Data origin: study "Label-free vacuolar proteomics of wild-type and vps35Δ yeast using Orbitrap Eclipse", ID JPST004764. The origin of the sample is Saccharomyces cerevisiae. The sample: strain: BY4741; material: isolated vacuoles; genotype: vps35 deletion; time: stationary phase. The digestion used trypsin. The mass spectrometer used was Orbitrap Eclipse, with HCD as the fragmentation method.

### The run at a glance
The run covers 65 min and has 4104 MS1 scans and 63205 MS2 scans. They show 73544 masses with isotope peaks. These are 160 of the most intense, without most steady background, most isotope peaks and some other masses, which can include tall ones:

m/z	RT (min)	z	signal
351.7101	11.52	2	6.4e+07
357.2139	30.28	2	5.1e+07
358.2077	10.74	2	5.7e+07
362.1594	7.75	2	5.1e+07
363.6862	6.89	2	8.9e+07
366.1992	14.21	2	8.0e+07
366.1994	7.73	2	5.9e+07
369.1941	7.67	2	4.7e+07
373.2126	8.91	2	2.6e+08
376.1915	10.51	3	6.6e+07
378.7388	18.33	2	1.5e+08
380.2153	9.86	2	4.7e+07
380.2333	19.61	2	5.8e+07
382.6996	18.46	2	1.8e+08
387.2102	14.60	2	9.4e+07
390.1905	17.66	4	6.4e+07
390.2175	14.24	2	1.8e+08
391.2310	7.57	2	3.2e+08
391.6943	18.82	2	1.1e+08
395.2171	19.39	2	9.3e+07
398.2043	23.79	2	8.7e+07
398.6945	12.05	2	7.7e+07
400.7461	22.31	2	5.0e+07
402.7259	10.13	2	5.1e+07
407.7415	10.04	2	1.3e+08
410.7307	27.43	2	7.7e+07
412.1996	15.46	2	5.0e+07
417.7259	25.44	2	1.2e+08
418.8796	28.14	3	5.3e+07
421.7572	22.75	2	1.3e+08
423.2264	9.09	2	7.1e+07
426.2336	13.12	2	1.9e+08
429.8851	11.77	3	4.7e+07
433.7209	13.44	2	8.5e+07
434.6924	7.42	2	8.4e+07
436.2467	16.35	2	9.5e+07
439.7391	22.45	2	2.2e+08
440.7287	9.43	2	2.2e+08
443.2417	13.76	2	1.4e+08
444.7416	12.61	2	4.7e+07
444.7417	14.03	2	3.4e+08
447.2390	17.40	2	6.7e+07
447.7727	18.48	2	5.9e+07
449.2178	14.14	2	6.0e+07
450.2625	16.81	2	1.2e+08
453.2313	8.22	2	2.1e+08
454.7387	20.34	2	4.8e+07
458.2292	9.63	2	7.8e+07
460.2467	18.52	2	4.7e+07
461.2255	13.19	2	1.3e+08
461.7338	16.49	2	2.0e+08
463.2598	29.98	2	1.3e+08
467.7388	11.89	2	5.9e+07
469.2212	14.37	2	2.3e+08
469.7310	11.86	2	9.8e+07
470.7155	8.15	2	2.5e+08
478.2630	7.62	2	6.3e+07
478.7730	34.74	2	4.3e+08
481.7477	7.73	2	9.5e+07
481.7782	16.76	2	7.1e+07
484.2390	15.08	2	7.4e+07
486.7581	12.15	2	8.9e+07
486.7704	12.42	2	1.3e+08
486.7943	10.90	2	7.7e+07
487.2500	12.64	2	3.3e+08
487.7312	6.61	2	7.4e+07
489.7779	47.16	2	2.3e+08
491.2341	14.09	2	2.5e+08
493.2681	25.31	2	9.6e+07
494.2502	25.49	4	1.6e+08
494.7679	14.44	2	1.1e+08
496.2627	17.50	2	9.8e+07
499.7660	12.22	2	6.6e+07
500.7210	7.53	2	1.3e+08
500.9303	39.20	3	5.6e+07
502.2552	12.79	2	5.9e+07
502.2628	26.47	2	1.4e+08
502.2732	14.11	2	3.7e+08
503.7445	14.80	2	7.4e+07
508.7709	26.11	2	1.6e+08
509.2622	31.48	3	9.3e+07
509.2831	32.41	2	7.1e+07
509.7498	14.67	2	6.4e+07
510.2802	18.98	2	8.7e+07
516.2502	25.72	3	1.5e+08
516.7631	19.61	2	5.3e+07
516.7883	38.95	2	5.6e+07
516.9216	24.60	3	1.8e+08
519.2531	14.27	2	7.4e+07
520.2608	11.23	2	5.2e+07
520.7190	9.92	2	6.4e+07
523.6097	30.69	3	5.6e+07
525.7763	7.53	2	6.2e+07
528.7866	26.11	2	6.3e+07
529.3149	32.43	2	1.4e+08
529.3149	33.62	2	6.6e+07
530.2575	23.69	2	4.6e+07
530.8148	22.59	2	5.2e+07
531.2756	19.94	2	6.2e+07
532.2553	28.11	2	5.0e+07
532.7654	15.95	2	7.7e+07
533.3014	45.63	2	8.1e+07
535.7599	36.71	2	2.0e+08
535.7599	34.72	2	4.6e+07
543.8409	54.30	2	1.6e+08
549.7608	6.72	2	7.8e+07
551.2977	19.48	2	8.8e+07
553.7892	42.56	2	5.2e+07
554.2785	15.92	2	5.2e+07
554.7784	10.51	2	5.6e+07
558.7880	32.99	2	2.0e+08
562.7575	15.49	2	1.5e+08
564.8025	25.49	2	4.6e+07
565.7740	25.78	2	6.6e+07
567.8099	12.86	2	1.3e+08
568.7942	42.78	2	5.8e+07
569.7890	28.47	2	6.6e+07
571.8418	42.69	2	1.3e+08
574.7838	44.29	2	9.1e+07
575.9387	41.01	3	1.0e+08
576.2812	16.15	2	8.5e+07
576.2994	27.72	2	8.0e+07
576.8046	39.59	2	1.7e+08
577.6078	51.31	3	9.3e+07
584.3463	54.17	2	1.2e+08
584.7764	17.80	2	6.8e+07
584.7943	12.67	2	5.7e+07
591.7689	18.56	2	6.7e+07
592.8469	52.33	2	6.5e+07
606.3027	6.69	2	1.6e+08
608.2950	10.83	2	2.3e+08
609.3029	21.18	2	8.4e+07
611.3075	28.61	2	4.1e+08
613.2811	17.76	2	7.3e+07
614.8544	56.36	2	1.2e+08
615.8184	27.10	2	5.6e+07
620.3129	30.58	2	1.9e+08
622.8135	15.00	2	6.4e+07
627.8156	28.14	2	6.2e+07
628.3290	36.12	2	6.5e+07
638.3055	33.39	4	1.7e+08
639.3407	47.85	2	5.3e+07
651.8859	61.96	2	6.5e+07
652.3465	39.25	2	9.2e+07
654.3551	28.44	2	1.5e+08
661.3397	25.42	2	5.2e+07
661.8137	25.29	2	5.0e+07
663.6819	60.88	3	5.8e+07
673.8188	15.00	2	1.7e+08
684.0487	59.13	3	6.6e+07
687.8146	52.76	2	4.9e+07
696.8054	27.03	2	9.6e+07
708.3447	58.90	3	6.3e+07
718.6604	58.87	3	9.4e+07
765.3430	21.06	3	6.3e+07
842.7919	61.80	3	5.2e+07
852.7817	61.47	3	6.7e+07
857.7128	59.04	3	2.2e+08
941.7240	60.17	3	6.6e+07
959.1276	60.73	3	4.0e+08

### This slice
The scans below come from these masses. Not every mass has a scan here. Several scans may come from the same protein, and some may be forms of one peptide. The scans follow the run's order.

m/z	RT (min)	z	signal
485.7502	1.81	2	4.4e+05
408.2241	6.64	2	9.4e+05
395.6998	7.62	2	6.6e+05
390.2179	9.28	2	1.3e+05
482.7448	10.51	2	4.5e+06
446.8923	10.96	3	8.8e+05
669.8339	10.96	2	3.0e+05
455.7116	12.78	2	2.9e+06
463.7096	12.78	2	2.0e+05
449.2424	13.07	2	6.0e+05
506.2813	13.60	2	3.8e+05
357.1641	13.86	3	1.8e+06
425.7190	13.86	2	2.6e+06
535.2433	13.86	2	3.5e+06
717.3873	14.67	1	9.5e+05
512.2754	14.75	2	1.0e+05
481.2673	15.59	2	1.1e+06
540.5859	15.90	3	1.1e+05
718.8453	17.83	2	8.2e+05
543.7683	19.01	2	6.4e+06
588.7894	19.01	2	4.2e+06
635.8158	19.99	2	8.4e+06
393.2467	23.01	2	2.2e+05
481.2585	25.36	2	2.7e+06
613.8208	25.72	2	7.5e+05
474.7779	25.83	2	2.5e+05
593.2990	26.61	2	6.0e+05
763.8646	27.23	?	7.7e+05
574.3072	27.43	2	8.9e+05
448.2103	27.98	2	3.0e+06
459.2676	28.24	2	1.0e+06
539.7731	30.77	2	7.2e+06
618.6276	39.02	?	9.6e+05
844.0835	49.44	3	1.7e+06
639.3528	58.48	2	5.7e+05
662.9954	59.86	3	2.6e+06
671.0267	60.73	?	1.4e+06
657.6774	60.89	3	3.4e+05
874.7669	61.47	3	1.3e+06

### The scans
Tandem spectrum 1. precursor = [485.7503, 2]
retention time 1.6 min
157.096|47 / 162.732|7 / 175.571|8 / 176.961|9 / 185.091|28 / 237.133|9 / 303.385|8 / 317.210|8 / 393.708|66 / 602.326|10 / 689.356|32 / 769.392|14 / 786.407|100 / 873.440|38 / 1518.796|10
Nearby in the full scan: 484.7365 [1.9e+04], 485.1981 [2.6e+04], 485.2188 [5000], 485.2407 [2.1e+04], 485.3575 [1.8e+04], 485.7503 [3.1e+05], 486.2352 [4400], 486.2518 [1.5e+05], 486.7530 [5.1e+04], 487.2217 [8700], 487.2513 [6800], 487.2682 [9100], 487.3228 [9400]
Proposed peptide: PSPSNNNLK
Chance of being right: 0.99
Protein: Ceramide synthase LAC1 (LAC1, P28496)
Marked peaks: 602.326 y5, 689.356 y6, 786.407 y7, 393.708 y7^2, 873.440 y8, 185.091 b2, 157.096 a2

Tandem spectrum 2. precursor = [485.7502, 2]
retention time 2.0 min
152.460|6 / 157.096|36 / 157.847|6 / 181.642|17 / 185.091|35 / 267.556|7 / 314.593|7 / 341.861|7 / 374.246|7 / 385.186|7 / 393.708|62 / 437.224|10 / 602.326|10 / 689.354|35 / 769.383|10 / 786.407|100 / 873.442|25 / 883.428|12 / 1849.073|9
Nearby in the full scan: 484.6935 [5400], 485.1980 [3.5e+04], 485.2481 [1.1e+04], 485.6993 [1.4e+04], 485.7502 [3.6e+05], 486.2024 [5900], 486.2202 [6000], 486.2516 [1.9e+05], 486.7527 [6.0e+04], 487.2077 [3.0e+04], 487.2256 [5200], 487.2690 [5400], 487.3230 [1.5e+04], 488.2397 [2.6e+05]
Same precursor as scan 1 and at about the same time. Recurring here: that scan's b2, y5, y6, y7, y7^2 and y8.
Proposed peptide: PSPSNNNLK
Chance of being right: 0.99
Protein: Ceramide synthase LAC1 (LAC1, P28496)
Marked peaks: 602.326 y5, 689.354 y6, 786.407 y7, 393.708 y7^2, 873.442 y8, 437.224 y8^2, 185.091 b2, 769.383 y7-NH3, 157.096 a2

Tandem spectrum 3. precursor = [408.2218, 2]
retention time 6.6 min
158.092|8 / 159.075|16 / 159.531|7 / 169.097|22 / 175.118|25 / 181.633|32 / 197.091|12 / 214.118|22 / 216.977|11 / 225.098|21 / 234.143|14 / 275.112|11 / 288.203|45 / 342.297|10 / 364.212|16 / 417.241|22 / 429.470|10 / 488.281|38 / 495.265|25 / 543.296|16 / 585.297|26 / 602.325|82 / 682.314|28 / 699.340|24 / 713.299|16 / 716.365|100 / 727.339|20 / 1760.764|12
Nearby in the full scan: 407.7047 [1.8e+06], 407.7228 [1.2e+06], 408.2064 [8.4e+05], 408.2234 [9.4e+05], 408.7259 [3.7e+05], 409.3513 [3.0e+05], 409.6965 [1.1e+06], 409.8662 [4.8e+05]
Proposed peptide: VNNAELR
Chance of being right: 0.99
Protein: Serine/arginine (SR)-type shuttling mRNA binding protein HRB1 (HRB1, P38922)
Marked peaks: 175.118 y1, 288.203 y2, 417.241 y3, 488.281 y4, 602.325 y5, 716.365 y6, 214.118 b2, 158.092 y1-NH3, 585.297 y5-NH3, 699.340 y6-NH3, 197.091 b2-NH3

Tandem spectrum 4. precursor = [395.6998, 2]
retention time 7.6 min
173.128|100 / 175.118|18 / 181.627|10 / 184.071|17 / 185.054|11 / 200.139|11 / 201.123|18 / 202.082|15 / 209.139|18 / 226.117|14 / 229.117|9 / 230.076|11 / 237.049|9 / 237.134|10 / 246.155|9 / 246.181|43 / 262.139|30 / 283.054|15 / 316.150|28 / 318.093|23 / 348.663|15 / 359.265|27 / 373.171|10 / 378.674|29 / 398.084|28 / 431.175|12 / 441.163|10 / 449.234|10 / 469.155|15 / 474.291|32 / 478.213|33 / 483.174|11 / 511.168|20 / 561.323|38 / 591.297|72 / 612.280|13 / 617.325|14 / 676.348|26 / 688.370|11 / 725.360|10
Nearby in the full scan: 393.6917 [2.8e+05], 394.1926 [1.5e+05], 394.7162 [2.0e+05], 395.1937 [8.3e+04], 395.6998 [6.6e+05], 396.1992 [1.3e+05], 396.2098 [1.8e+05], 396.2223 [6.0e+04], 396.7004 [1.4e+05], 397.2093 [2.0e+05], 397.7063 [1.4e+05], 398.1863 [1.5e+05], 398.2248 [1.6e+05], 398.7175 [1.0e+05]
Proposed peptide: NDSDLVK
Chance of being right: 0.98
Protein: Ceramide synthase LAC1 (LAC1, P28496)
Marked peaks: 246.181 y2, 359.265 y3, 474.291 y4, 561.323 y5, 676.348 y6, 230.076 b2, 202.082 a2, 316.150 int. SDL, 318.093 int. DSD, 431.175 int. DSDL

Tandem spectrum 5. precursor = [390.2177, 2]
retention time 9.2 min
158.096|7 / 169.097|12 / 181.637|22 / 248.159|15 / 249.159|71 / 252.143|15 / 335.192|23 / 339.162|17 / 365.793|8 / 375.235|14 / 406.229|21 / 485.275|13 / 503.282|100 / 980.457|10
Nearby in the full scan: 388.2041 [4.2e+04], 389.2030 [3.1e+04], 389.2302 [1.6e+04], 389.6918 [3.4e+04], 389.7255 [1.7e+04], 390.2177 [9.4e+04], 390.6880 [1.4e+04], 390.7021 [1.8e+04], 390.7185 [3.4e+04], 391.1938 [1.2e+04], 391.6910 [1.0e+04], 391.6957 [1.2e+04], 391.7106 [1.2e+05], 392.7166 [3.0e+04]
Proposed peptide: LYPASTK
Chance of being right: 0.99
Protein: Uncharacterized transporter ESBP6 (ESBP6, P53918)
Marked peaks: 248.159 y2, 335.192 y3, 406.229 y4, 503.282 y5, 252.143 y5^2, 485.275 y5-H2O, 249.159 a2, 169.097 int. PA

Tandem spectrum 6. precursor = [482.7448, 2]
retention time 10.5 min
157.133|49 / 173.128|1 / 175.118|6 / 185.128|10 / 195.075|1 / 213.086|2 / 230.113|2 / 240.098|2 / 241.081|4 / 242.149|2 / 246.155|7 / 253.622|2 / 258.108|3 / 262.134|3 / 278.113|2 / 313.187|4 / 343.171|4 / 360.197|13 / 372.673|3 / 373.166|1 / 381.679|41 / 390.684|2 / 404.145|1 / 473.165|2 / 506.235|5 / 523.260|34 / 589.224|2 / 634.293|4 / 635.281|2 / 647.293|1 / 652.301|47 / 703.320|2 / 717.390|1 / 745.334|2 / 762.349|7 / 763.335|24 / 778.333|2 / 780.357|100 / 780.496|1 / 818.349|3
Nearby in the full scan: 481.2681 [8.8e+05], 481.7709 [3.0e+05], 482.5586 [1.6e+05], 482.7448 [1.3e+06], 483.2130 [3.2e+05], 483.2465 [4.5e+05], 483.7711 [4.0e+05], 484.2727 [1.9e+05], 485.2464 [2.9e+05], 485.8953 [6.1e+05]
Proposed peptide: AIQEYNAR
Chance of being right: 0.99
Protein: ARS-binding factor 2, mitochondrial (ABF2, Q02486)
Marked peaks: 175.118 y1, 246.155 y2, 360.197 y3, 523.260 y4, 262.134 y4^2, 652.301 y5, 780.357 y6, 390.684 y6^2, 185.128 b2, 313.187 b3, 343.171 y3-NH3, 506.235 y4-NH3, 253.622 y4-NH3^2, 634.293 y5-H2O, 635.281 y5-NH3, 762.349 y6-H2O, 763.335 y6-NH3, 381.679 y6-H2O^2, 157.133 a2, 230.113 int. QE-CO, 240.098 int. QE-H2O, 242.149 int. IQ, 258.108 int. QE, 278.113 int. YN

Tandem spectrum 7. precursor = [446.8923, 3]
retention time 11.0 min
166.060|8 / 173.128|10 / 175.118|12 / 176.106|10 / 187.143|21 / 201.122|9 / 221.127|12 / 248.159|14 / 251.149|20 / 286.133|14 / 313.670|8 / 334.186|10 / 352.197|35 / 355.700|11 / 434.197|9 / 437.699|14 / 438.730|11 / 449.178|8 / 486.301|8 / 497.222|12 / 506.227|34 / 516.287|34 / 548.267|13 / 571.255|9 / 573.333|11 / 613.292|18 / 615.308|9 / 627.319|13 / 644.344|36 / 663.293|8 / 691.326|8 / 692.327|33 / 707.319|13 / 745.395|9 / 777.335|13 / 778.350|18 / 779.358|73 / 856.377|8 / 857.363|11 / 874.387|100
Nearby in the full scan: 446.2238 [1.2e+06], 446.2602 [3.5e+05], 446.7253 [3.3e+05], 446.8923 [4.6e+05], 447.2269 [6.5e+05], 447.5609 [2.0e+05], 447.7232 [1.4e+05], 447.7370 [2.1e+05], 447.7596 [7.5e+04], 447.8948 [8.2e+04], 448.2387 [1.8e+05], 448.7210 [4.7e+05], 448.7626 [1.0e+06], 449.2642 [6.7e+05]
Proposed peptide: ITIHPNDGNETK
Chance of being right: 0.99
Protein: GTP-binding protein YPT52 (YPT52, P36018)
Marked peaks: 248.159 y2, 548.267 y5, 663.293 y6, 777.335 y7, 874.387 y8, 437.699 y8^2, 506.227 y9^2, 613.292 y11^2, 856.377 y8-H2O, 857.363 y8-NH3, 497.222 y9-H2O^2, 187.143 a2, 334.186 int. TIH-H2O, 352.197 int. TIH

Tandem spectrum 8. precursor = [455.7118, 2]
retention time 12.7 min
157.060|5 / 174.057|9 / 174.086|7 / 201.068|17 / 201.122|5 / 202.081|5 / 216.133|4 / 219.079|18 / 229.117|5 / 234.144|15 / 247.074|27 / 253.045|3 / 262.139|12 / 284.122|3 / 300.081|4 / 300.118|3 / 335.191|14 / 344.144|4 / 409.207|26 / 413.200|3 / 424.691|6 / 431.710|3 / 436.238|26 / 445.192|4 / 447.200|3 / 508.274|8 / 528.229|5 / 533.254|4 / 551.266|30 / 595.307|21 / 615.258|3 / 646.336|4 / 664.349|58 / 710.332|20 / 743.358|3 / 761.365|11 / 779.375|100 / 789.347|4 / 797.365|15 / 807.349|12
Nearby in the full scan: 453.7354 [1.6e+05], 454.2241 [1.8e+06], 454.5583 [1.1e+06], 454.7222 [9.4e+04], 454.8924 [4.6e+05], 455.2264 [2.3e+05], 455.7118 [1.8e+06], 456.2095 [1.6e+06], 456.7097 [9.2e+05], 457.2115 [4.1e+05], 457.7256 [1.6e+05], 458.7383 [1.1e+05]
Proposed peptide: MDLDTTSK
Chance of being right: 0.99
Protein: Mannan endo-1,6-alpha-mannosidase DFG5 (DFG5, Q05031)
Marked peaks: 234.144 y2, 335.191 y3, 436.238 y4, 551.266 y5, 664.349 y6, 779.375 y7, 247.074 b2, 216.133 y2-H2O, 533.254 y5-H2O, 646.336 y6-H2O, 761.365 y7-H2O, 219.079 a2, 447.200 precursor-NH3^2, 201.122 int. DL-CO, 229.117 int. DL, 344.144 int. DLD, 445.192 int. DLDT

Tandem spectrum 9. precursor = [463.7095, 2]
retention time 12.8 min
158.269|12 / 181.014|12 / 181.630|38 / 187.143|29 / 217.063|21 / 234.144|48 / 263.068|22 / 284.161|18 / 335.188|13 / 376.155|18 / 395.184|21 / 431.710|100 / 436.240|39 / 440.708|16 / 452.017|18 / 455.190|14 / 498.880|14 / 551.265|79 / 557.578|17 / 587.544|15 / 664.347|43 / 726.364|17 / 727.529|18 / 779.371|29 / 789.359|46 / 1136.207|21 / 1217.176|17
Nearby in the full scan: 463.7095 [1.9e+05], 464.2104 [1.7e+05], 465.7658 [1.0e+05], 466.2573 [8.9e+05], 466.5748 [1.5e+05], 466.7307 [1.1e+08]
Relative to scan 8, this peptide measures about 16.00 Da heavier. The peaks in common include that scan's y2, y3, y4, y5, y6 and y7. Shifted by that mass: that scan's b2 to 263.068.
Proposed peptide: M(ox)DLDTTSK
Chance of being right: 0.99
Protein: Mannan endo-1,6-alpha-mannosidase DFG5 (DFG5, Q05031)
Marked peaks: 234.144 y2, 335.188 y3, 436.240 y4, 551.265 y5, 664.347 y6, 779.371 y7, 263.068 b2, 376.155 b3, 431.710 precursor-CH4SO^2, 455.190 precursor-NH3^2

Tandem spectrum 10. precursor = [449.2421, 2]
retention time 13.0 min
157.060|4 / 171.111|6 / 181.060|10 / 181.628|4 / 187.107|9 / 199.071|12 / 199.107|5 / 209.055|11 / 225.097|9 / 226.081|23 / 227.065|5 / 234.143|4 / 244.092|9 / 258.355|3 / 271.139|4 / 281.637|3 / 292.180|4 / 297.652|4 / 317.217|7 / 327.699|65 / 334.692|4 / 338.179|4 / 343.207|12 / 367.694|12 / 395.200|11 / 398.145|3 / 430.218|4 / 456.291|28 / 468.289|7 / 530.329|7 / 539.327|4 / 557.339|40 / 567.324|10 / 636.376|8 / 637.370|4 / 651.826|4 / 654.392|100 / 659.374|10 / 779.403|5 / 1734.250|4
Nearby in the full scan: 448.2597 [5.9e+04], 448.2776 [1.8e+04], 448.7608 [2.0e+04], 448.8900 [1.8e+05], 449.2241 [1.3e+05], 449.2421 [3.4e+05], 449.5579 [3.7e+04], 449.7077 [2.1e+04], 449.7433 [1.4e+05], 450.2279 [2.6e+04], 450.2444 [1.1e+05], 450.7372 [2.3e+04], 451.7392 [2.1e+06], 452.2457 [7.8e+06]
Proposed peptide: ENPTLRPA
Chance of being right: 0.99
Protein: ARS-binding factor 2, mitochondrial (ABF2, Q02486)
Marked peaks: 187.107 y2, 343.207 y3, 456.291 y4, 557.339 y5, 654.392 y6, 327.699 y6^2, 244.092 b2, 539.327 y5-H2O, 636.376 y6-H2O, 637.370 y6-NH3, 226.081 b2-H2O, 227.065 b2-NH3, 171.111 int. PT-CO, 199.107 int. PT, 468.289 int. PTLR

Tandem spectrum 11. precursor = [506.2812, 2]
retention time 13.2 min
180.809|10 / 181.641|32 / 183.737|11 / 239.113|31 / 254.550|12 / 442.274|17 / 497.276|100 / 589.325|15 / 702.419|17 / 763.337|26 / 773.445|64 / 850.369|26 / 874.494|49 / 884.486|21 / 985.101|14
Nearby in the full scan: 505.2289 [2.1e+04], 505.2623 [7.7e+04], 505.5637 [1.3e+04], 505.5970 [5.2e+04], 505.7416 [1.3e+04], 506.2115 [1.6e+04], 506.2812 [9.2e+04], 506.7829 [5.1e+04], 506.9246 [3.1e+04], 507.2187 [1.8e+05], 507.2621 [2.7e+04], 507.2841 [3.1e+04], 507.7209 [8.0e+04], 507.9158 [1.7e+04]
Proposed peptide: HTALIVSDR
Chance of being right: 0.99
Protein: Vacuolar protein sorting-associated protein 8 (VPS8, P39702)
Marked peaks: 589.325 y5, 702.419 y6, 773.445 y7, 874.494 y8, 239.113 b2, 497.276 precursor-H2O^2

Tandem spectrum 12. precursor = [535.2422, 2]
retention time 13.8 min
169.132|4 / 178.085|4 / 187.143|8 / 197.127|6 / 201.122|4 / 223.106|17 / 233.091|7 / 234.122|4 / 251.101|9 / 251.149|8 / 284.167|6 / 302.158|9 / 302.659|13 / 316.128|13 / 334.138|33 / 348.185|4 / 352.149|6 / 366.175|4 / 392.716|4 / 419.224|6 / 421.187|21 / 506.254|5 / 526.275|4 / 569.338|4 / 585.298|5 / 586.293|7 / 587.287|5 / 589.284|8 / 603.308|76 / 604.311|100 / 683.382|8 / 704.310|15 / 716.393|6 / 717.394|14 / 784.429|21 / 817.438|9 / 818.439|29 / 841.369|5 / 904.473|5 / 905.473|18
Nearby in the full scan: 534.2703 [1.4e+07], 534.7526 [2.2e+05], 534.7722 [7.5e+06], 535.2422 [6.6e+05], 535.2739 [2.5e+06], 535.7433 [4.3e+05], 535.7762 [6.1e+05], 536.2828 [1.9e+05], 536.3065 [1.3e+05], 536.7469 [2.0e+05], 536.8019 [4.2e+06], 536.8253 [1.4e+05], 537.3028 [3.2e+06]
Proposed peptide: DIHDWNNR
Chance of being right: 0.90
Protein: Ribonucleoside-diphosphate reductase small chain 1 (RNR2, P09938)
Marked peaks: 589.284 y4, 704.310 y5, 841.369 y6, 421.187 y6^2, 366.175 b3, 201.122 a2
Probable co-eluting peptide: YSTLPSANSK, 2+, precursor 534.27. Ions: 251.101 b2, 348.185 y3, 352.149 b3, 419.224 y4, 506.254 y5, 603.308 y6, 716.393 y7, 817.438 y8, 904.473 y9

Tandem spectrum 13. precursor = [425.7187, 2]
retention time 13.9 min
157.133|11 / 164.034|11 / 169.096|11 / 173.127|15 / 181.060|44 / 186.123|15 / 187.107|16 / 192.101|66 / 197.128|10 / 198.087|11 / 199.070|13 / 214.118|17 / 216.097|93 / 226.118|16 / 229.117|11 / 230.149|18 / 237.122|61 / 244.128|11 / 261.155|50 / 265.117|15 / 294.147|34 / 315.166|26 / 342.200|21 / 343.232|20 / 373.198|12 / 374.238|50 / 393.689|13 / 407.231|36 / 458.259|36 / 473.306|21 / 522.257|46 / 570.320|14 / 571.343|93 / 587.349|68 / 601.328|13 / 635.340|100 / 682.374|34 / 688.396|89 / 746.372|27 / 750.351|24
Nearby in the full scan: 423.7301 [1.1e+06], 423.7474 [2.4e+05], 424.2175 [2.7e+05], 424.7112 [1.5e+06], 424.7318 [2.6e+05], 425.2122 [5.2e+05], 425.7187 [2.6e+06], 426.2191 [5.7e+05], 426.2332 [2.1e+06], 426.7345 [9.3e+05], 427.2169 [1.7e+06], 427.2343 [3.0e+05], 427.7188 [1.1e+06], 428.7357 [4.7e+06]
Proposed peptide: SQLDLM(ox)K
Chance of being right: 0.98
Protein: ARS-binding factor 2, mitochondrial (ABF2, Q02486)
Marked peaks: 294.147 y2, 407.231 y3, 522.257 y4, 635.340 y5, 216.097 b2, 230.149 y2-CH4SO, 343.232 y3-CH4SO, 458.259 y4-CH4SO, 571.343 y5-CH4SO, 746.372 y6-NH3, 373.198 y6-H2O^2, 198.087 b2-H2O, 199.070 b2-NH3, 342.200 int. LDL
Probable co-eluting peptide: YTNVLNK, 2+, precursor 426.23. Ions: 261.155 y2, 265.117 b2, 374.238 y3, 473.306 y4, 587.349 y5, 688.396 y6

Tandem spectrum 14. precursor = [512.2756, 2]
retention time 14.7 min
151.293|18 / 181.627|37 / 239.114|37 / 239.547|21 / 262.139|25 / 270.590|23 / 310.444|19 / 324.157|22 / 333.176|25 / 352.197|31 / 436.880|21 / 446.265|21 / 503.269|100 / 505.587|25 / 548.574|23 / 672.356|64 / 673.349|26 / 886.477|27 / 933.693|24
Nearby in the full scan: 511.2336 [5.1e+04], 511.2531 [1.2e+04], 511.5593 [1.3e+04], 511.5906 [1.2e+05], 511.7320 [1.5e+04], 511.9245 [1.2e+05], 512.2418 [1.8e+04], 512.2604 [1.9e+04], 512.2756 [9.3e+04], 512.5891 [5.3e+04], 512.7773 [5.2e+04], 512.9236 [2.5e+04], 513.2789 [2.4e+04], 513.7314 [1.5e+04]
Proposed peptide: HTIPEIGEK
Chance of being right: 0.99
Protein: Ribonucleoside-diphosphate reductase small chain 1 (RNR2, P09938)
Marked peaks: 333.176 y3, 446.265 y4, 672.356 y6, 886.477 y8, 239.114 b2, 352.197 b3, 503.269 precursor-H2O^2

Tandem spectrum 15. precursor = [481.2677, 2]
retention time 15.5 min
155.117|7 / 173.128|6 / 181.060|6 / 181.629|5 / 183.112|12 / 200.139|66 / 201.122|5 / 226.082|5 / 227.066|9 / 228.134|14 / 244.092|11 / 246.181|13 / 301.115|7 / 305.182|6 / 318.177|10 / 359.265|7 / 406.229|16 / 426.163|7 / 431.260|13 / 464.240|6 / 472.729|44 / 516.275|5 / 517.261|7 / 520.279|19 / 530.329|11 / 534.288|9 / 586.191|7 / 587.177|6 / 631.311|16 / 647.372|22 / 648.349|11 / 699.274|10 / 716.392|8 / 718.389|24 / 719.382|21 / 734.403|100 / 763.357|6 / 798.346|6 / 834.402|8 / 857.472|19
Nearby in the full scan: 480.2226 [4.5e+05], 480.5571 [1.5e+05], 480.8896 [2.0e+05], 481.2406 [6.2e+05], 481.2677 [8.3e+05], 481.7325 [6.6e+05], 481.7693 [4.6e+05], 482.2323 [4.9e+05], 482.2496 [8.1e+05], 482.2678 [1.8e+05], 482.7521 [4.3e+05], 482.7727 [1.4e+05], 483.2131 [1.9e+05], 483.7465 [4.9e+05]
Proposed peptide: NLSLQTGTK
Chance of being right: 0.99
Protein: Cytochrome b-c1 complex subunit 1, mitochondrial (COR1, P07256)
Marked peaks: 305.182 y3, 406.229 y4, 534.288 y5, 647.372 y6, 734.403 y7, 228.134 b2, 516.275 y5-H2O, 517.261 y5-NH3, 716.392 y7-H2O, 200.139 a2, 173.128 int. LS-CO, 183.112 int. LS-H2O, 201.122 int. LS

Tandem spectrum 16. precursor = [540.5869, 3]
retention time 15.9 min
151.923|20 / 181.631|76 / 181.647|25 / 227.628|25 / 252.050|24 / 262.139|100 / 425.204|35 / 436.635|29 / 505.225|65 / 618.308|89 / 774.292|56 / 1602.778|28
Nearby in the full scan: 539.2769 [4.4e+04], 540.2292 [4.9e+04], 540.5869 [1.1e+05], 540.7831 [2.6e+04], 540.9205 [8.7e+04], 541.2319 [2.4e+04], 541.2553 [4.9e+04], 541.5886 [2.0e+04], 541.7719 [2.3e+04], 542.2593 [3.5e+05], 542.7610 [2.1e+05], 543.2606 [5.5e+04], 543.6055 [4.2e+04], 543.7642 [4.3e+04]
Proposed peptide: EM(ox)EKEEPLLNEDK
Chance of being right: 0.90
Protein: Ribonucleoside-diphosphate reductase small chain 1 (RNR2, P09938)
Marked peaks: 262.139 y2, 505.225 y4, 618.308 y5, 774.292 b6-H2O

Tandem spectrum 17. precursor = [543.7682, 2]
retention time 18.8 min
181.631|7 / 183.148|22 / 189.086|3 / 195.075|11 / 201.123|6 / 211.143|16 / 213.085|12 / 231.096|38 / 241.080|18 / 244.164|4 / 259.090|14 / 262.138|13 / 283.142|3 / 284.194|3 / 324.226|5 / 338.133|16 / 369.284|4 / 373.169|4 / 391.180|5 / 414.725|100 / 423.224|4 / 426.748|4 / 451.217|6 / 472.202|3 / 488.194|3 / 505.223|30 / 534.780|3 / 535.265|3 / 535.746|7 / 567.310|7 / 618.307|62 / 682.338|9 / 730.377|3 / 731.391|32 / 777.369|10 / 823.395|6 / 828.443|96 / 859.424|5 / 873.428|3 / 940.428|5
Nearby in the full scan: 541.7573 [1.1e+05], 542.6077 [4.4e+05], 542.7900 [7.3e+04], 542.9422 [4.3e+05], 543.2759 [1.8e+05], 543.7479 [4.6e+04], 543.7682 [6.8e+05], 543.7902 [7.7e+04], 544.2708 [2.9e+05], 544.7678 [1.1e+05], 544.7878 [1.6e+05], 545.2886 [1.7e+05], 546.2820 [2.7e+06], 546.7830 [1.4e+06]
Against scan 16, this peptide measures about 533.22 Da lighter. Recurring here: that scan's y2, y4 and y5.
Proposed peptide: EEPLLNEDK
Chance of being right: 0.99
Protein: Ribonucleoside-diphosphate reductase small chain 1 (RNR2, P09938)
Marked peaks: 262.138 y2, 391.180 y3, 505.223 y4, 618.307 y5, 731.391 y6, 828.443 y7, 414.725 y7^2, 259.090 b2, 940.428 b8, 373.169 y3-H2O, 488.194 y4-NH3, 241.080 b2-H2O, 338.133 b3-H2O, 451.217 b4-H2O, 231.096 a2, 183.148 int. PL-CO, 211.143 int. PL, 324.226 int. PLL, 472.202 int. LNED, 567.310 int. PLLNE, 682.338 int. PLLNED

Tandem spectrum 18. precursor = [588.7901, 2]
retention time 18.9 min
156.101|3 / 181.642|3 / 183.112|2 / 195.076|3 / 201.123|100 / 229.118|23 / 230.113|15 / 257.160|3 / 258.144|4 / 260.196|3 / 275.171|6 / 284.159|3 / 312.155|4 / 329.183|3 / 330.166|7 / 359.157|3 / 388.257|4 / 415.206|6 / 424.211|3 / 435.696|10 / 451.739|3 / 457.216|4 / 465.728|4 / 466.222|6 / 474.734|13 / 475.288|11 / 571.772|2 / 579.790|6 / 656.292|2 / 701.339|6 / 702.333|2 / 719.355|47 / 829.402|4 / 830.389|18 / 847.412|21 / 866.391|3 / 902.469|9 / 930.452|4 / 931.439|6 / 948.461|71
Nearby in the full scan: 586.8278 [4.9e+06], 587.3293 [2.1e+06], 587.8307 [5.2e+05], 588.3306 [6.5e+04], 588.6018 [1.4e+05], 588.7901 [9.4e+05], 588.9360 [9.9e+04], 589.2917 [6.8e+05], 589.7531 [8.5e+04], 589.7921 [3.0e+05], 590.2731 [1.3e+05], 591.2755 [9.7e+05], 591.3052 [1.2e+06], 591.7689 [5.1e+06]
Proposed peptide: DITQEDSLQK
Chance of being right: 0.99
Protein: GTP-binding protein YPT52 (YPT52, P36018)
Marked peaks: 275.171 y2, 388.257 y3, 475.288 y4, 719.355 y6, 847.412 y7, 424.211 y7^2, 948.461 y8, 474.734 y8^2, 229.118 b2, 330.166 b3, 257.160 y2-H2O, 258.144 y2-NH3, 701.339 y6-H2O, 702.333 y6-NH3, 829.402 y7-H2O, 830.389 y7-NH3, 415.206 y7-H2O^2, 930.452 y8-H2O, 931.439 y8-NH3, 465.728 y8-H2O^2, 466.222 y8-NH3^2, 312.155 b3-H2O, 201.123 a2, 579.790 precursor-H2O^2, 230.113 int. TQ, 329.183 int. SLQ, 359.157 int. TQE

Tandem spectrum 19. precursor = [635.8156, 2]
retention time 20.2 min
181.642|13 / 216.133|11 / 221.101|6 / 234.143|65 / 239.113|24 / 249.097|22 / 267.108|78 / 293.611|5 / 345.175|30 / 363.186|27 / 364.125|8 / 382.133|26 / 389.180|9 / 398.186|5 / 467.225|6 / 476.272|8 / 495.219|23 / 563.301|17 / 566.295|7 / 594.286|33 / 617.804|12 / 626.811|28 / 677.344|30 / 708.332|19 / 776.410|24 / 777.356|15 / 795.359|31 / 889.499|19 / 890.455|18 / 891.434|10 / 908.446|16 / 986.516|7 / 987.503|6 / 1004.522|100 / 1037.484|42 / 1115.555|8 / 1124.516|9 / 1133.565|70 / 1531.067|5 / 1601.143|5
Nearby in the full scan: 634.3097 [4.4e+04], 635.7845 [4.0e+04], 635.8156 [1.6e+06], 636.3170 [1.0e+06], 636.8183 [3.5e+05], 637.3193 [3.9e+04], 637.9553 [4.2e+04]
Proposed peptide: HEDLVNSIESK
Chance of being right: 0.99
Protein: Cytochrome b-c1 complex subunit 1, mitochondrial (COR1, P07256)
Marked peaks: 234.143 y2, 363.186 y3, 476.272 y4, 563.301 y5, 677.344 y6, 776.410 y7, 889.499 y8, 1004.522 y9, 1133.565 y10, 267.108 b2, 382.133 b3, 495.219 b4, 594.286 b5, 708.332 b6, 795.359 b7, 398.186 b7^2, 908.446 b8, 1037.484 b9, 1124.516 b10, 216.133 y2-H2O, 345.175 y3-H2O, 986.516 y9-H2O, 987.503 y9-NH3, 1115.555 y10-H2O, 249.097 b2-H2O, 364.125 b3-H2O, 777.356 b7-H2O, 389.180 b7-H2O^2, 239.113 a2, 467.225 a4, 566.295 a5, 626.811 precursor-H2O^2

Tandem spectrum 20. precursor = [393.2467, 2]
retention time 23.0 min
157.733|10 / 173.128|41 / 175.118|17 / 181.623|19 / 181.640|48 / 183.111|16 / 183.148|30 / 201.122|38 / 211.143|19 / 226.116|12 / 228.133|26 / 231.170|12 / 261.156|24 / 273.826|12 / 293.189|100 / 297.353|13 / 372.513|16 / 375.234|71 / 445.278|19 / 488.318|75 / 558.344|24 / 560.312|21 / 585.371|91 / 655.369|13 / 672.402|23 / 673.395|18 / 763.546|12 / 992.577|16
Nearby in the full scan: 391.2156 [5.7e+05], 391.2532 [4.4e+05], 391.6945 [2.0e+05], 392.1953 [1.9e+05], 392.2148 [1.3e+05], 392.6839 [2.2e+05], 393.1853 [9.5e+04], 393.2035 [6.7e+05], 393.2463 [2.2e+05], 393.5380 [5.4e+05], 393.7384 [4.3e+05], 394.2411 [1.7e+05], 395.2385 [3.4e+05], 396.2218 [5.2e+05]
Proposed peptide: LSPLISR
Chance of being right: 0.99
Protein: Vacuolar protein sorting-associated protein 8 (VPS8, P39702)
Marked peaks: 175.118 y1, 375.234 y3, 488.318 y4, 585.371 y5, 293.189 y5^2, 672.402 y6, 201.122 b2, 655.369 y6-NH3, 183.111 b2-H2O, 173.128 a2, 183.148 int. PL-CO, 211.143 int. PL

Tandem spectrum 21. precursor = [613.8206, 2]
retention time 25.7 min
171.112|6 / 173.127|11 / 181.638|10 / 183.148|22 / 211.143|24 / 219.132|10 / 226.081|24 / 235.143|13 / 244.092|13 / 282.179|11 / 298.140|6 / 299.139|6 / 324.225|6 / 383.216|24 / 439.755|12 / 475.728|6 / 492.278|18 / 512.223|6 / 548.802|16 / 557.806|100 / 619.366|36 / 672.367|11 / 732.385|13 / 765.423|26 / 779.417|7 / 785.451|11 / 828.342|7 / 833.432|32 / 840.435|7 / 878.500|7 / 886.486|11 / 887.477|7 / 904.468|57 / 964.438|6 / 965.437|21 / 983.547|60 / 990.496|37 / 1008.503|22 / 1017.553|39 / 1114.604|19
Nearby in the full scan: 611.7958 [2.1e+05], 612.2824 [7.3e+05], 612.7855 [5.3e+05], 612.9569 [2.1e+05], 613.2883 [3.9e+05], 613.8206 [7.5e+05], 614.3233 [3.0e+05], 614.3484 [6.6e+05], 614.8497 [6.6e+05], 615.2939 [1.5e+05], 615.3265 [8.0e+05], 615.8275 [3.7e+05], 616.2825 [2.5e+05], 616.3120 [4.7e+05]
Against scan 10, the neutral mass is about 329.16 Da heavier. Shared peaks include scan 10's b2. Shifted by that mass, divided by the ion's charge: that scan's y3 to 672.367 (y6 here), y4 to 785.451 (y7 here), y5 to 886.486 (y8 here), y6 to 983.547 (y9 here), y6^2 to 492.278 (y9^2 here).
Proposed peptide: ENPTLRPAEIS
Chance of being right: 0.99
Protein: ARS-binding factor 2, mitochondrial (ABF2, Q02486)
Marked peaks: 219.132 y2, 672.367 y6, 785.451 y7, 886.486 y8, 983.547 y9, 492.278 y9^2, 244.092 b2, 1008.503 b9, 226.081 b2-H2O, 990.496 b9-H2O, 298.140 int. PAE

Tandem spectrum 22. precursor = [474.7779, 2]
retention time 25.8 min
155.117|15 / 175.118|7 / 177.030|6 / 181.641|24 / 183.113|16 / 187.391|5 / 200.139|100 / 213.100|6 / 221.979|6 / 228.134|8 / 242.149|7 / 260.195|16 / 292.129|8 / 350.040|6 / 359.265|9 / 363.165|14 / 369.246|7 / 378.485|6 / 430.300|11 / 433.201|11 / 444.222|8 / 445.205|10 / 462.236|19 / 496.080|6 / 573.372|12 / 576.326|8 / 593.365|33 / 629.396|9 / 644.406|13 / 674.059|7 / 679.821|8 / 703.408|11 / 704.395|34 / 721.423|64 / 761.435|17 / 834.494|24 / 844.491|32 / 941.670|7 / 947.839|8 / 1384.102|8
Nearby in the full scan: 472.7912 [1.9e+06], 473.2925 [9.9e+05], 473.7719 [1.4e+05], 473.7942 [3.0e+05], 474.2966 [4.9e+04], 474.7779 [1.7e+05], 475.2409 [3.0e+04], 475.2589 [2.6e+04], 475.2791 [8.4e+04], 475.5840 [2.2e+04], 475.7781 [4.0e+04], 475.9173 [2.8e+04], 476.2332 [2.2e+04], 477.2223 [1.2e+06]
Proposed peptide: unknown

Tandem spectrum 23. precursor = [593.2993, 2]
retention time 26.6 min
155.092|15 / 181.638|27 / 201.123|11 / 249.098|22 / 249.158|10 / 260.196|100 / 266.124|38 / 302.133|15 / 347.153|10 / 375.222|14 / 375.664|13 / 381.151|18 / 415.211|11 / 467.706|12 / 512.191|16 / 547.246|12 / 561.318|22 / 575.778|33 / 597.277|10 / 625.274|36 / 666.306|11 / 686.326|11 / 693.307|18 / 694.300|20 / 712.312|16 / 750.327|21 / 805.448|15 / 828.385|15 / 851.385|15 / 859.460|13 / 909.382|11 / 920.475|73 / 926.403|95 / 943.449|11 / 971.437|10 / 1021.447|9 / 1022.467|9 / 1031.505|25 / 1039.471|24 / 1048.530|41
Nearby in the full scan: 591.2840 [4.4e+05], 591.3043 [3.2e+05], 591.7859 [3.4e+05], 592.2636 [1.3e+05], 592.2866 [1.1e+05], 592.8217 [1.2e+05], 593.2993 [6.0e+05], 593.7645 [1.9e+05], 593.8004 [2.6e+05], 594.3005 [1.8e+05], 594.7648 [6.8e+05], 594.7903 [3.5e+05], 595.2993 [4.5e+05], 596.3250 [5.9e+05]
Proposed peptide: HQDMISVDLK
Chance of being right: 0.99
Protein: Vacuolar protein sorting-associated protein 8 (VPS8, P39702)
Marked peaks: 260.196 y2, 375.222 y3, 561.318 y5, 805.448 y7, 920.475 y8, 1048.530 y9, 266.124 b2, 381.151 b3, 512.191 b4, 625.274 b5, 712.312 b6, 926.403 b8, 1031.505 y9-NH3, 249.098 b2-NH3, 694.300 b6-H2O, 909.382 b8-NH3, 1022.467 b9-NH3, 597.277 a5, 201.123 int. IS, 302.133 int. SVD

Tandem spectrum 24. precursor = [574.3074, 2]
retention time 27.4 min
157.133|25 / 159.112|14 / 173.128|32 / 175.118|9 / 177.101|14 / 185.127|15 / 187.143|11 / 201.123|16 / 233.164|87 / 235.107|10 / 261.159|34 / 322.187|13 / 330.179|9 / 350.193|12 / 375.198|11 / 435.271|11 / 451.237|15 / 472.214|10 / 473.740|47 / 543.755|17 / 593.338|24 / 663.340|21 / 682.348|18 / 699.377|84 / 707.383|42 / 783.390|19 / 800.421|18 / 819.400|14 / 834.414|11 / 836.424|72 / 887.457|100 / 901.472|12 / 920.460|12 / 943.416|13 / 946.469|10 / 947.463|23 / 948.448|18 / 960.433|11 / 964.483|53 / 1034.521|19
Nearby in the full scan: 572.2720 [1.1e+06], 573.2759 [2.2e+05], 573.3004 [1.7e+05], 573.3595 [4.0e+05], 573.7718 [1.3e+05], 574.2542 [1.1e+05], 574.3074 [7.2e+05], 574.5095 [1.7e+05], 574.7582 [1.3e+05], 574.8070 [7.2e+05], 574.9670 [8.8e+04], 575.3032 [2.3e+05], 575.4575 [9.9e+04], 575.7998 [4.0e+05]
Proposed peptide: LFSTPNINNK
Chance of being right: 0.99
Protein: Vacuolar protein sorting-associated protein 8 (VPS8, P39702)
Marked peaks: 375.198 y3, 699.377 y6, 350.193 y6^2, 800.421 y7, 1034.521 y9, 261.159 b2, 887.457 b8, 682.348 y6-NH3, 783.390 y7-NH3, 330.179 b3-H2O, 233.164 a2, 235.107 int. FS
Probable co-eluting peptide: ALQENGTIFR, 2+, precursor 574.81. Ions: 175.118 y1, 185.127 b2, 322.187 y2, 435.271 y3, 593.338 y5, 707.383 y6, 836.424 y7, 964.483 y8

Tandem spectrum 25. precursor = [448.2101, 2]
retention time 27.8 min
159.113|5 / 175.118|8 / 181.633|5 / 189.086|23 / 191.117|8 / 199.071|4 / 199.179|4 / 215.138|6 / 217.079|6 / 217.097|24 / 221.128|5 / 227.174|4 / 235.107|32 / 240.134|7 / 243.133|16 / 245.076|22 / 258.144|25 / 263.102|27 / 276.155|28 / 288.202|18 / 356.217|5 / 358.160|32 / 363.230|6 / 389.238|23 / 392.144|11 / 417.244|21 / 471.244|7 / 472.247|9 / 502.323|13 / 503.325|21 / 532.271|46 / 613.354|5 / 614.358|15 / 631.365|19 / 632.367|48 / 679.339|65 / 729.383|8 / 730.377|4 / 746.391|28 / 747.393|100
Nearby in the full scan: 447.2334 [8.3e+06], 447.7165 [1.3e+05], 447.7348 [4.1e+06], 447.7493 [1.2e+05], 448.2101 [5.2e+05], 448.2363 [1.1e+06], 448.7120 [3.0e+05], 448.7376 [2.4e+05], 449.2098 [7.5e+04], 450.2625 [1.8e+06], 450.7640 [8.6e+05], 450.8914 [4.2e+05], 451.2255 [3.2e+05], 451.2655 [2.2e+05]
Proposed peptide: DTFDELR
Chance of being right: 0.99
Protein: GTP-binding protein YPT52 (YPT52, P36018)
Marked peaks: 175.118 y1, 288.202 y2, 417.244 y3, 532.271 y4, 679.339 y5, 217.079 b2, 199.071 b2-H2O, 189.086 a2, 358.160 int. DEL, 392.144 int. FDE

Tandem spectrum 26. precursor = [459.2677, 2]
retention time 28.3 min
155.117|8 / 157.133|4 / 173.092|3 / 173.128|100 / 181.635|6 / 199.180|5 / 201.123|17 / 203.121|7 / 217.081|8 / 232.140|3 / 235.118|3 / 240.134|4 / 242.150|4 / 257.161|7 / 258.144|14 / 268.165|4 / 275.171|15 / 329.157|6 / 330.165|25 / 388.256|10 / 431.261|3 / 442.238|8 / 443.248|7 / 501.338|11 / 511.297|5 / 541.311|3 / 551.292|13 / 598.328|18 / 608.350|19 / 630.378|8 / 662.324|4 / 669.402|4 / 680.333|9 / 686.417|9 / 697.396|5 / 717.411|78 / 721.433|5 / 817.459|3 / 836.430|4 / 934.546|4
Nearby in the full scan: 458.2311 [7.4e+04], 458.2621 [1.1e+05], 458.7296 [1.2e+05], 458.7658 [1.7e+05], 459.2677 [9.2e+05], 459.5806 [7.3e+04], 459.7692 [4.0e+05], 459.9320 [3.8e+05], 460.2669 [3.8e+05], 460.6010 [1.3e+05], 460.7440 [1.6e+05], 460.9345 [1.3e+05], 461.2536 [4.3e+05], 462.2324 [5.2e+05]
Proposed peptide: SLSELIQK
Chance of being right: 0.99
Protein: Vacuolar protein sorting-associated protein 8 (VPS8, P39702)
Marked peaks: 275.171 y2, 388.256 y3, 501.338 y4, 630.378 y5, 717.411 y6, 201.123 b2, 257.161 y2-H2O, 258.144 y2-NH3, 173.128 a2, 217.081 int. SE, 242.150 int. IQ, 330.165 int. LSE, 443.248 int. LSEL

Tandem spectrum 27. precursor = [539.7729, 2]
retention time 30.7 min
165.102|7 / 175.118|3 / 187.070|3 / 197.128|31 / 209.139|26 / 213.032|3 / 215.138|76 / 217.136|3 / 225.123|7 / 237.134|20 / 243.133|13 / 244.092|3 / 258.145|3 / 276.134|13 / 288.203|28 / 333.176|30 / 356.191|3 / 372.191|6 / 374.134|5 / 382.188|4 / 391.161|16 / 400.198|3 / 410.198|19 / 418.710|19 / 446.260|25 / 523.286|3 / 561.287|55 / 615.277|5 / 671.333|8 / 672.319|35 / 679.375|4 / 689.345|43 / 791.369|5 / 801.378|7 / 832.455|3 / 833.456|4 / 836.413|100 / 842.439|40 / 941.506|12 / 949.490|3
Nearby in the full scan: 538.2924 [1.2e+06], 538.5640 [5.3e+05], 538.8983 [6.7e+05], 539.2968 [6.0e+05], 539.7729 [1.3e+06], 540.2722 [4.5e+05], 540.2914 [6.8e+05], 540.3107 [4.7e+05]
Proposed peptide: EIFQDIGEK
Chance of being right: 0.99
Protein: GTP-binding protein YPT52 (YPT52, P36018)
Marked peaks: 333.176 y3, 446.260 y4, 561.287 y5, 689.345 y6, 836.413 y7, 418.710 y7^2, 949.490 y8, 243.133 b2, 258.145 y2-H2O, 671.333 y6-H2O, 672.319 y6-NH3, 410.198 y7-NH3^2, 225.123 b2-H2O, 372.191 b3-H2O, 615.277 b5-H2O, 215.138 a2, 187.070 int. GE, 244.092 int. QD, 276.134 int. FQ, 391.161 int. FQD
Probable co-eluting peptide: HVYYIDLR, 2+, precursor 539.79. Ions: 175.118 y1, 237.134 b2, 288.203 y2, 400.198 b3, 679.375 y5, 791.369 b6, 842.439 y6, 941.506 y7

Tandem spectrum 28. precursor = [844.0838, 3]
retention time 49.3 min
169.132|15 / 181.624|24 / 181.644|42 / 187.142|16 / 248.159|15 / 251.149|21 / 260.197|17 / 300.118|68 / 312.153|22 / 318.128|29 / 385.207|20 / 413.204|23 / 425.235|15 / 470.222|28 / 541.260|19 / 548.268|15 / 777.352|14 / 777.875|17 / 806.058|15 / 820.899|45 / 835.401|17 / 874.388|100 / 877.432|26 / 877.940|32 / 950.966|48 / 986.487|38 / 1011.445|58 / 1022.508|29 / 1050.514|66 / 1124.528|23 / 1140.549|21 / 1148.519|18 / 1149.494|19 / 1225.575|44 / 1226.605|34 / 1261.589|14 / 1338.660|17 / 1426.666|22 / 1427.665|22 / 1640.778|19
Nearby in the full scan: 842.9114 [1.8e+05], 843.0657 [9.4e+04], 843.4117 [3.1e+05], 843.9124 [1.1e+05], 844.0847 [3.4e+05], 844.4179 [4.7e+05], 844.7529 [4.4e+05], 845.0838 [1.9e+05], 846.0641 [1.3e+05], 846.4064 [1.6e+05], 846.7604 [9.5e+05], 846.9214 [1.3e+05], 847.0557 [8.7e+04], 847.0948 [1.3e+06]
Relative to scan 7, this peptide measures about 1191.57 Da heavier. The peaks in common include scan 7's y2, y5 and y8.
Proposed peptide: ESTIGAAFLSQSITIHPNDGNETK
Chance of being right: 0.99
Protein: GTP-binding protein YPT52 (YPT52, P36018)
Marked peaks: 248.159 y2, 548.268 y5, 874.388 y8, 1011.445 y9, 1124.528 y10, 1225.575 y11, 1338.660 y12, 1640.778 y15, 820.899 y15^2, 877.432 y16^2, 950.966 y17^2, 986.487 y18^2, 1050.514 y20^2, 318.128 b3, 300.118 b3-H2O, 413.204 b4-H2O, 470.222 b5-H2O, 541.260 b6-H2O, 251.149 int. IH, 877.940 y16^2 isotope

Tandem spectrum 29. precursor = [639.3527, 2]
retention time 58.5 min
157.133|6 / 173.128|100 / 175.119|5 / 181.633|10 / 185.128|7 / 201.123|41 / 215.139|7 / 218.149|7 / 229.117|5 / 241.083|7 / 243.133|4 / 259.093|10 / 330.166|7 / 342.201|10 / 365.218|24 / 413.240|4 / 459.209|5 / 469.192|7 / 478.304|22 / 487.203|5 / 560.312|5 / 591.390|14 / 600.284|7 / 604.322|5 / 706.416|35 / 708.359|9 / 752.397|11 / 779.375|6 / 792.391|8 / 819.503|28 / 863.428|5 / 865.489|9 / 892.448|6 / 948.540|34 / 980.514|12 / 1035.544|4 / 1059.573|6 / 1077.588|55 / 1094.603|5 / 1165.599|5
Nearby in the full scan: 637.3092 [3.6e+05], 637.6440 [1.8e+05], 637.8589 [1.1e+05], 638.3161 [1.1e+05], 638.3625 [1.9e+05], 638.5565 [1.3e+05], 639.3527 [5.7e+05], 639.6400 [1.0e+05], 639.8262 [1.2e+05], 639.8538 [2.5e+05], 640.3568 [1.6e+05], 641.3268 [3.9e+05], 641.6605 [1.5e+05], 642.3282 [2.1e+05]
Proposed peptide: SLEEIDIIFAK
Chance of being right: 0.99
Protein: Sugar transporter STL1 (STL1, P39932)
Marked peaks: 218.149 y2, 365.218 y3, 478.304 y4, 591.390 y5, 706.416 y6, 819.503 y7, 948.540 y8, 1077.588 y9, 201.123 b2, 330.166 b3, 459.209 b4, 1059.573 y9-H2O, 173.128 a2, 215.139 int. LE-CO, 229.117 int. ID, 241.083 int. EE-H2O, 243.133 int. LE, 259.093 int. EE, 342.201 int. IDI, 487.203 int. EEID

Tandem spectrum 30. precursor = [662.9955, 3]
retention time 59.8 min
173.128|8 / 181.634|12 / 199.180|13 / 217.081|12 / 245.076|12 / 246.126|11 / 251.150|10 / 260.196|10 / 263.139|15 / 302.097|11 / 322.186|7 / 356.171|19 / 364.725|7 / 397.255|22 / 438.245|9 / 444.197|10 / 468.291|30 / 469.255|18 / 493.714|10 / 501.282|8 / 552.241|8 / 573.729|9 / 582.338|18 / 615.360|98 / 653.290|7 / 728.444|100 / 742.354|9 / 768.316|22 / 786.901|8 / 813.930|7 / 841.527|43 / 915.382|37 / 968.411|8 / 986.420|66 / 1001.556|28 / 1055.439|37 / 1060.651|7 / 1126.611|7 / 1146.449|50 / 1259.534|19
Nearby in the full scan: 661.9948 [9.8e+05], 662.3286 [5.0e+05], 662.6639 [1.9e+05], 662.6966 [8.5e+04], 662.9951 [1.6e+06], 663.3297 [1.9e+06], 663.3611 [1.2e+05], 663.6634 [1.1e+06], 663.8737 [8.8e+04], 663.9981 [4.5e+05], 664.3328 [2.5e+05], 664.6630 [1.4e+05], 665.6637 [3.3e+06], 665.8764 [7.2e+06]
Proposed peptide: DEGLHTDFAC(cam)LLFAHLK
Chance of being right: 0.99
Protein: Ribonucleoside-diphosphate reductase small chain 1 (RNR2, P09938)
Marked peaks: 260.196 y2, 397.255 y3, 468.291 y4, 615.360 y5, 728.444 y6, 364.725 y6^2, 841.527 y7, 1001.556 y8, 501.282 y8^2, 786.901 y13^2, 245.076 b2, 302.097 b3, 552.241 b5, 653.290 b6, 768.316 b7, 915.382 b8, 986.420 b9, 493.714 b9^2, 1146.449 b10, 573.729 b10^2, 1259.534 b11, 968.411 b9-H2O, 217.081 a2, 251.150 int. LH, 322.186 int. AHL, 356.171 int. FAH, 469.255 int. LFAH

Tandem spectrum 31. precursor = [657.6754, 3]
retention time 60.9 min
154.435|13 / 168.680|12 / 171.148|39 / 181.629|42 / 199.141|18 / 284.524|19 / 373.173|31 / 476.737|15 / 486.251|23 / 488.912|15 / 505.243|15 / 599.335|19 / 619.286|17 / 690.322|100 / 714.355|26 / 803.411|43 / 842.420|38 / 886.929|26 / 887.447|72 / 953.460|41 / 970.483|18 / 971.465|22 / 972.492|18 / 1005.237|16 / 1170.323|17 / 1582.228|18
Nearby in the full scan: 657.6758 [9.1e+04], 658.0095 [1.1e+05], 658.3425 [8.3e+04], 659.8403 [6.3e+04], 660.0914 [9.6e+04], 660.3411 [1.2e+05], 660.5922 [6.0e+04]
Proposed peptide: not identified

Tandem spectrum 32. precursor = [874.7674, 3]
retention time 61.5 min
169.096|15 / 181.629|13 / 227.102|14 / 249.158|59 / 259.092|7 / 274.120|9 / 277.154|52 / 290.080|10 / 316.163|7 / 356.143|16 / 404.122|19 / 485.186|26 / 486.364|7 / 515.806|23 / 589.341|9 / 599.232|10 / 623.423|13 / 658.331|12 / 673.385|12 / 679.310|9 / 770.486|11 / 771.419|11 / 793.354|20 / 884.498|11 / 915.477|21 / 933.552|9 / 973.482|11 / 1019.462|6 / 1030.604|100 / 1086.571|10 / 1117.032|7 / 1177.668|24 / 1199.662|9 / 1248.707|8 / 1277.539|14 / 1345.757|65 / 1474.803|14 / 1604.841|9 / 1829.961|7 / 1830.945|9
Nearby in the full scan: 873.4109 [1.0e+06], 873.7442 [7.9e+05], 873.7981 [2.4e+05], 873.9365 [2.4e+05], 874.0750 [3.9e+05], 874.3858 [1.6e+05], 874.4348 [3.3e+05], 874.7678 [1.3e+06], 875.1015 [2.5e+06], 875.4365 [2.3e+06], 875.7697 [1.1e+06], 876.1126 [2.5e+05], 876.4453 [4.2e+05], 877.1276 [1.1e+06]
Proposed peptide: LYIC(cam)ENPEEEPAFPYFHLLLK
Chance of being right: 0.99
Protein: Vacuolar protein sorting-associated protein 8 (VPS8, P39702)
Marked peaks: 486.364 y4, 623.423 y5, 770.486 y6, 933.552 y7, 1030.604 y8, 515.806 y8^2, 1177.668 y9, 589.341 y9^2, 1248.707 y10, 1345.757 y11, 673.385 y11^2, 1474.803 y12, 915.477 y15^2, 1117.032 y18^2, 277.154 b2, 679.310 b5, 793.354 b6, 1277.539 b10, 249.158 a2, 169.096 int. PA, 227.102 int. PE, 259.092 int. EE, 274.120 int. IC(cam), 290.080 int. C(cam)E, 316.163 int. PAF, 356.143 int. PEE, 404.122 int. C(cam)EN, 485.186 int. PEEE, 658.331 int. PYFHL, 771.419 int. PYFHLL

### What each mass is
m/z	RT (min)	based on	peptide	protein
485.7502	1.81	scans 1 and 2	PSPSNNNLK	LAC1
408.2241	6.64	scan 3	VNNAELR	HRB1
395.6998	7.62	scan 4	NDSDLVK	LAC1
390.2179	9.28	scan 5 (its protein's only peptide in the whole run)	LYPASTK	ESBP6 (rests on one peptide)
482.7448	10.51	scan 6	AIQEYNAR	ABF2
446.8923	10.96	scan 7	ITIHPNDGNETK	YPT52
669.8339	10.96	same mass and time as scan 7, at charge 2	ITIHPNDGNETK	YPT52
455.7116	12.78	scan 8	MDLDTTSK	DFG5
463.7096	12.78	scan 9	M(ox)DLDTTSK	DFG5
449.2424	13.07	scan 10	ENPTLRPA	ABF2
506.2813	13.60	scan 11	HTALIVSDR	VPS8
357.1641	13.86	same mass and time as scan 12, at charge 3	DIHDWNNR	RNR2
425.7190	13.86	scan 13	SQLDLM(ox)K	ABF2
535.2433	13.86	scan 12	DIHDWNNR	RNR2
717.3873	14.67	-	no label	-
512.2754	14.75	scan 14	HTIPEIGEK	RNR2
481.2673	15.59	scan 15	NLSLQTGTK	COR1
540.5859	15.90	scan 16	EM(ox)EKEEPLLNEDK	RNR2
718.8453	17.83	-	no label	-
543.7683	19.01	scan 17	EEPLLNEDK	RNR2
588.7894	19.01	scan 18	DITQEDSLQK	YPT52
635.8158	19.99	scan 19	HEDLVNSIESK	COR1
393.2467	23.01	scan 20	LSPLISR	VPS8
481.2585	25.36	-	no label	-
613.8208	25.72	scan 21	ENPTLRPAEIS	ABF2
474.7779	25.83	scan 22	no label	-
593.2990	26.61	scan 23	HQDMISVDLK	VPS8
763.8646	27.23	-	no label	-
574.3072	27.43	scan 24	LFSTPNINNK	VPS8
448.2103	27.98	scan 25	DTFDELR	YPT52
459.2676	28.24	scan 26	SLSELIQK	VPS8
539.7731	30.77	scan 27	EIFQDIGEK	YPT52
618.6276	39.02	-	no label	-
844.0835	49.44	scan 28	ESTIGAAFLSQSITIHPNDGNETK	YPT52
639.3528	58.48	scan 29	SLEEIDIIFAK	STL1
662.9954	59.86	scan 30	DEGLHTDFAC(cam)LLFAHLK	RNR2
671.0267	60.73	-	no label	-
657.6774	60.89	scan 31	no label	-
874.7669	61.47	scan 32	LYIC(cam)ENPEEEPAFPYFHLLLK	VPS8

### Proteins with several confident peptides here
- Scans 1, 2 and 4: 2 peptides of Ceramide synthase LAC1 (LAC1, P28496). These scans cover residues 6-14 and 63-69 of its 418 residues.
- Scans 6, 10, 13 and 21: 4 peptides of ARS-binding factor 2, mitochondrial (ABF2, Q02486). These scans cover residues 64-74, 142-148 and 172-179 of its 183 residues.
- Scans 7, 18, 25, 27 and 28: 5 peptides of GTP-binding protein YPT52 (YPT52, P36018). These scans cover residues 26-56, 92-101 and 184-192 of its 234 residues.
- Scans 11, 20, 23, 24, 26 and 32: 6 peptides of Vacuolar protein sorting-associated protein 8 (VPS8, P39702). These scans cover residues 208-216, 255-261, 701-721, 958-967, 1163-1170 and 1224-1233 of its 1274 residues.
- Scans 12, 14, 16, 17 and 30: 5 peptides of Ribonucleoside-diphosphate reductase small chain 1 (RNR2, P09938). These scans cover residues 71-83, 118-125, 205-213 and 272-288 of its 399 residues.
- Scans 15 and 19: 2 peptides of Cytochrome b-c1 complex subunit 1, mitochondrial (COR1, P07256). These scans cover residues 216-235 of its 457 residues.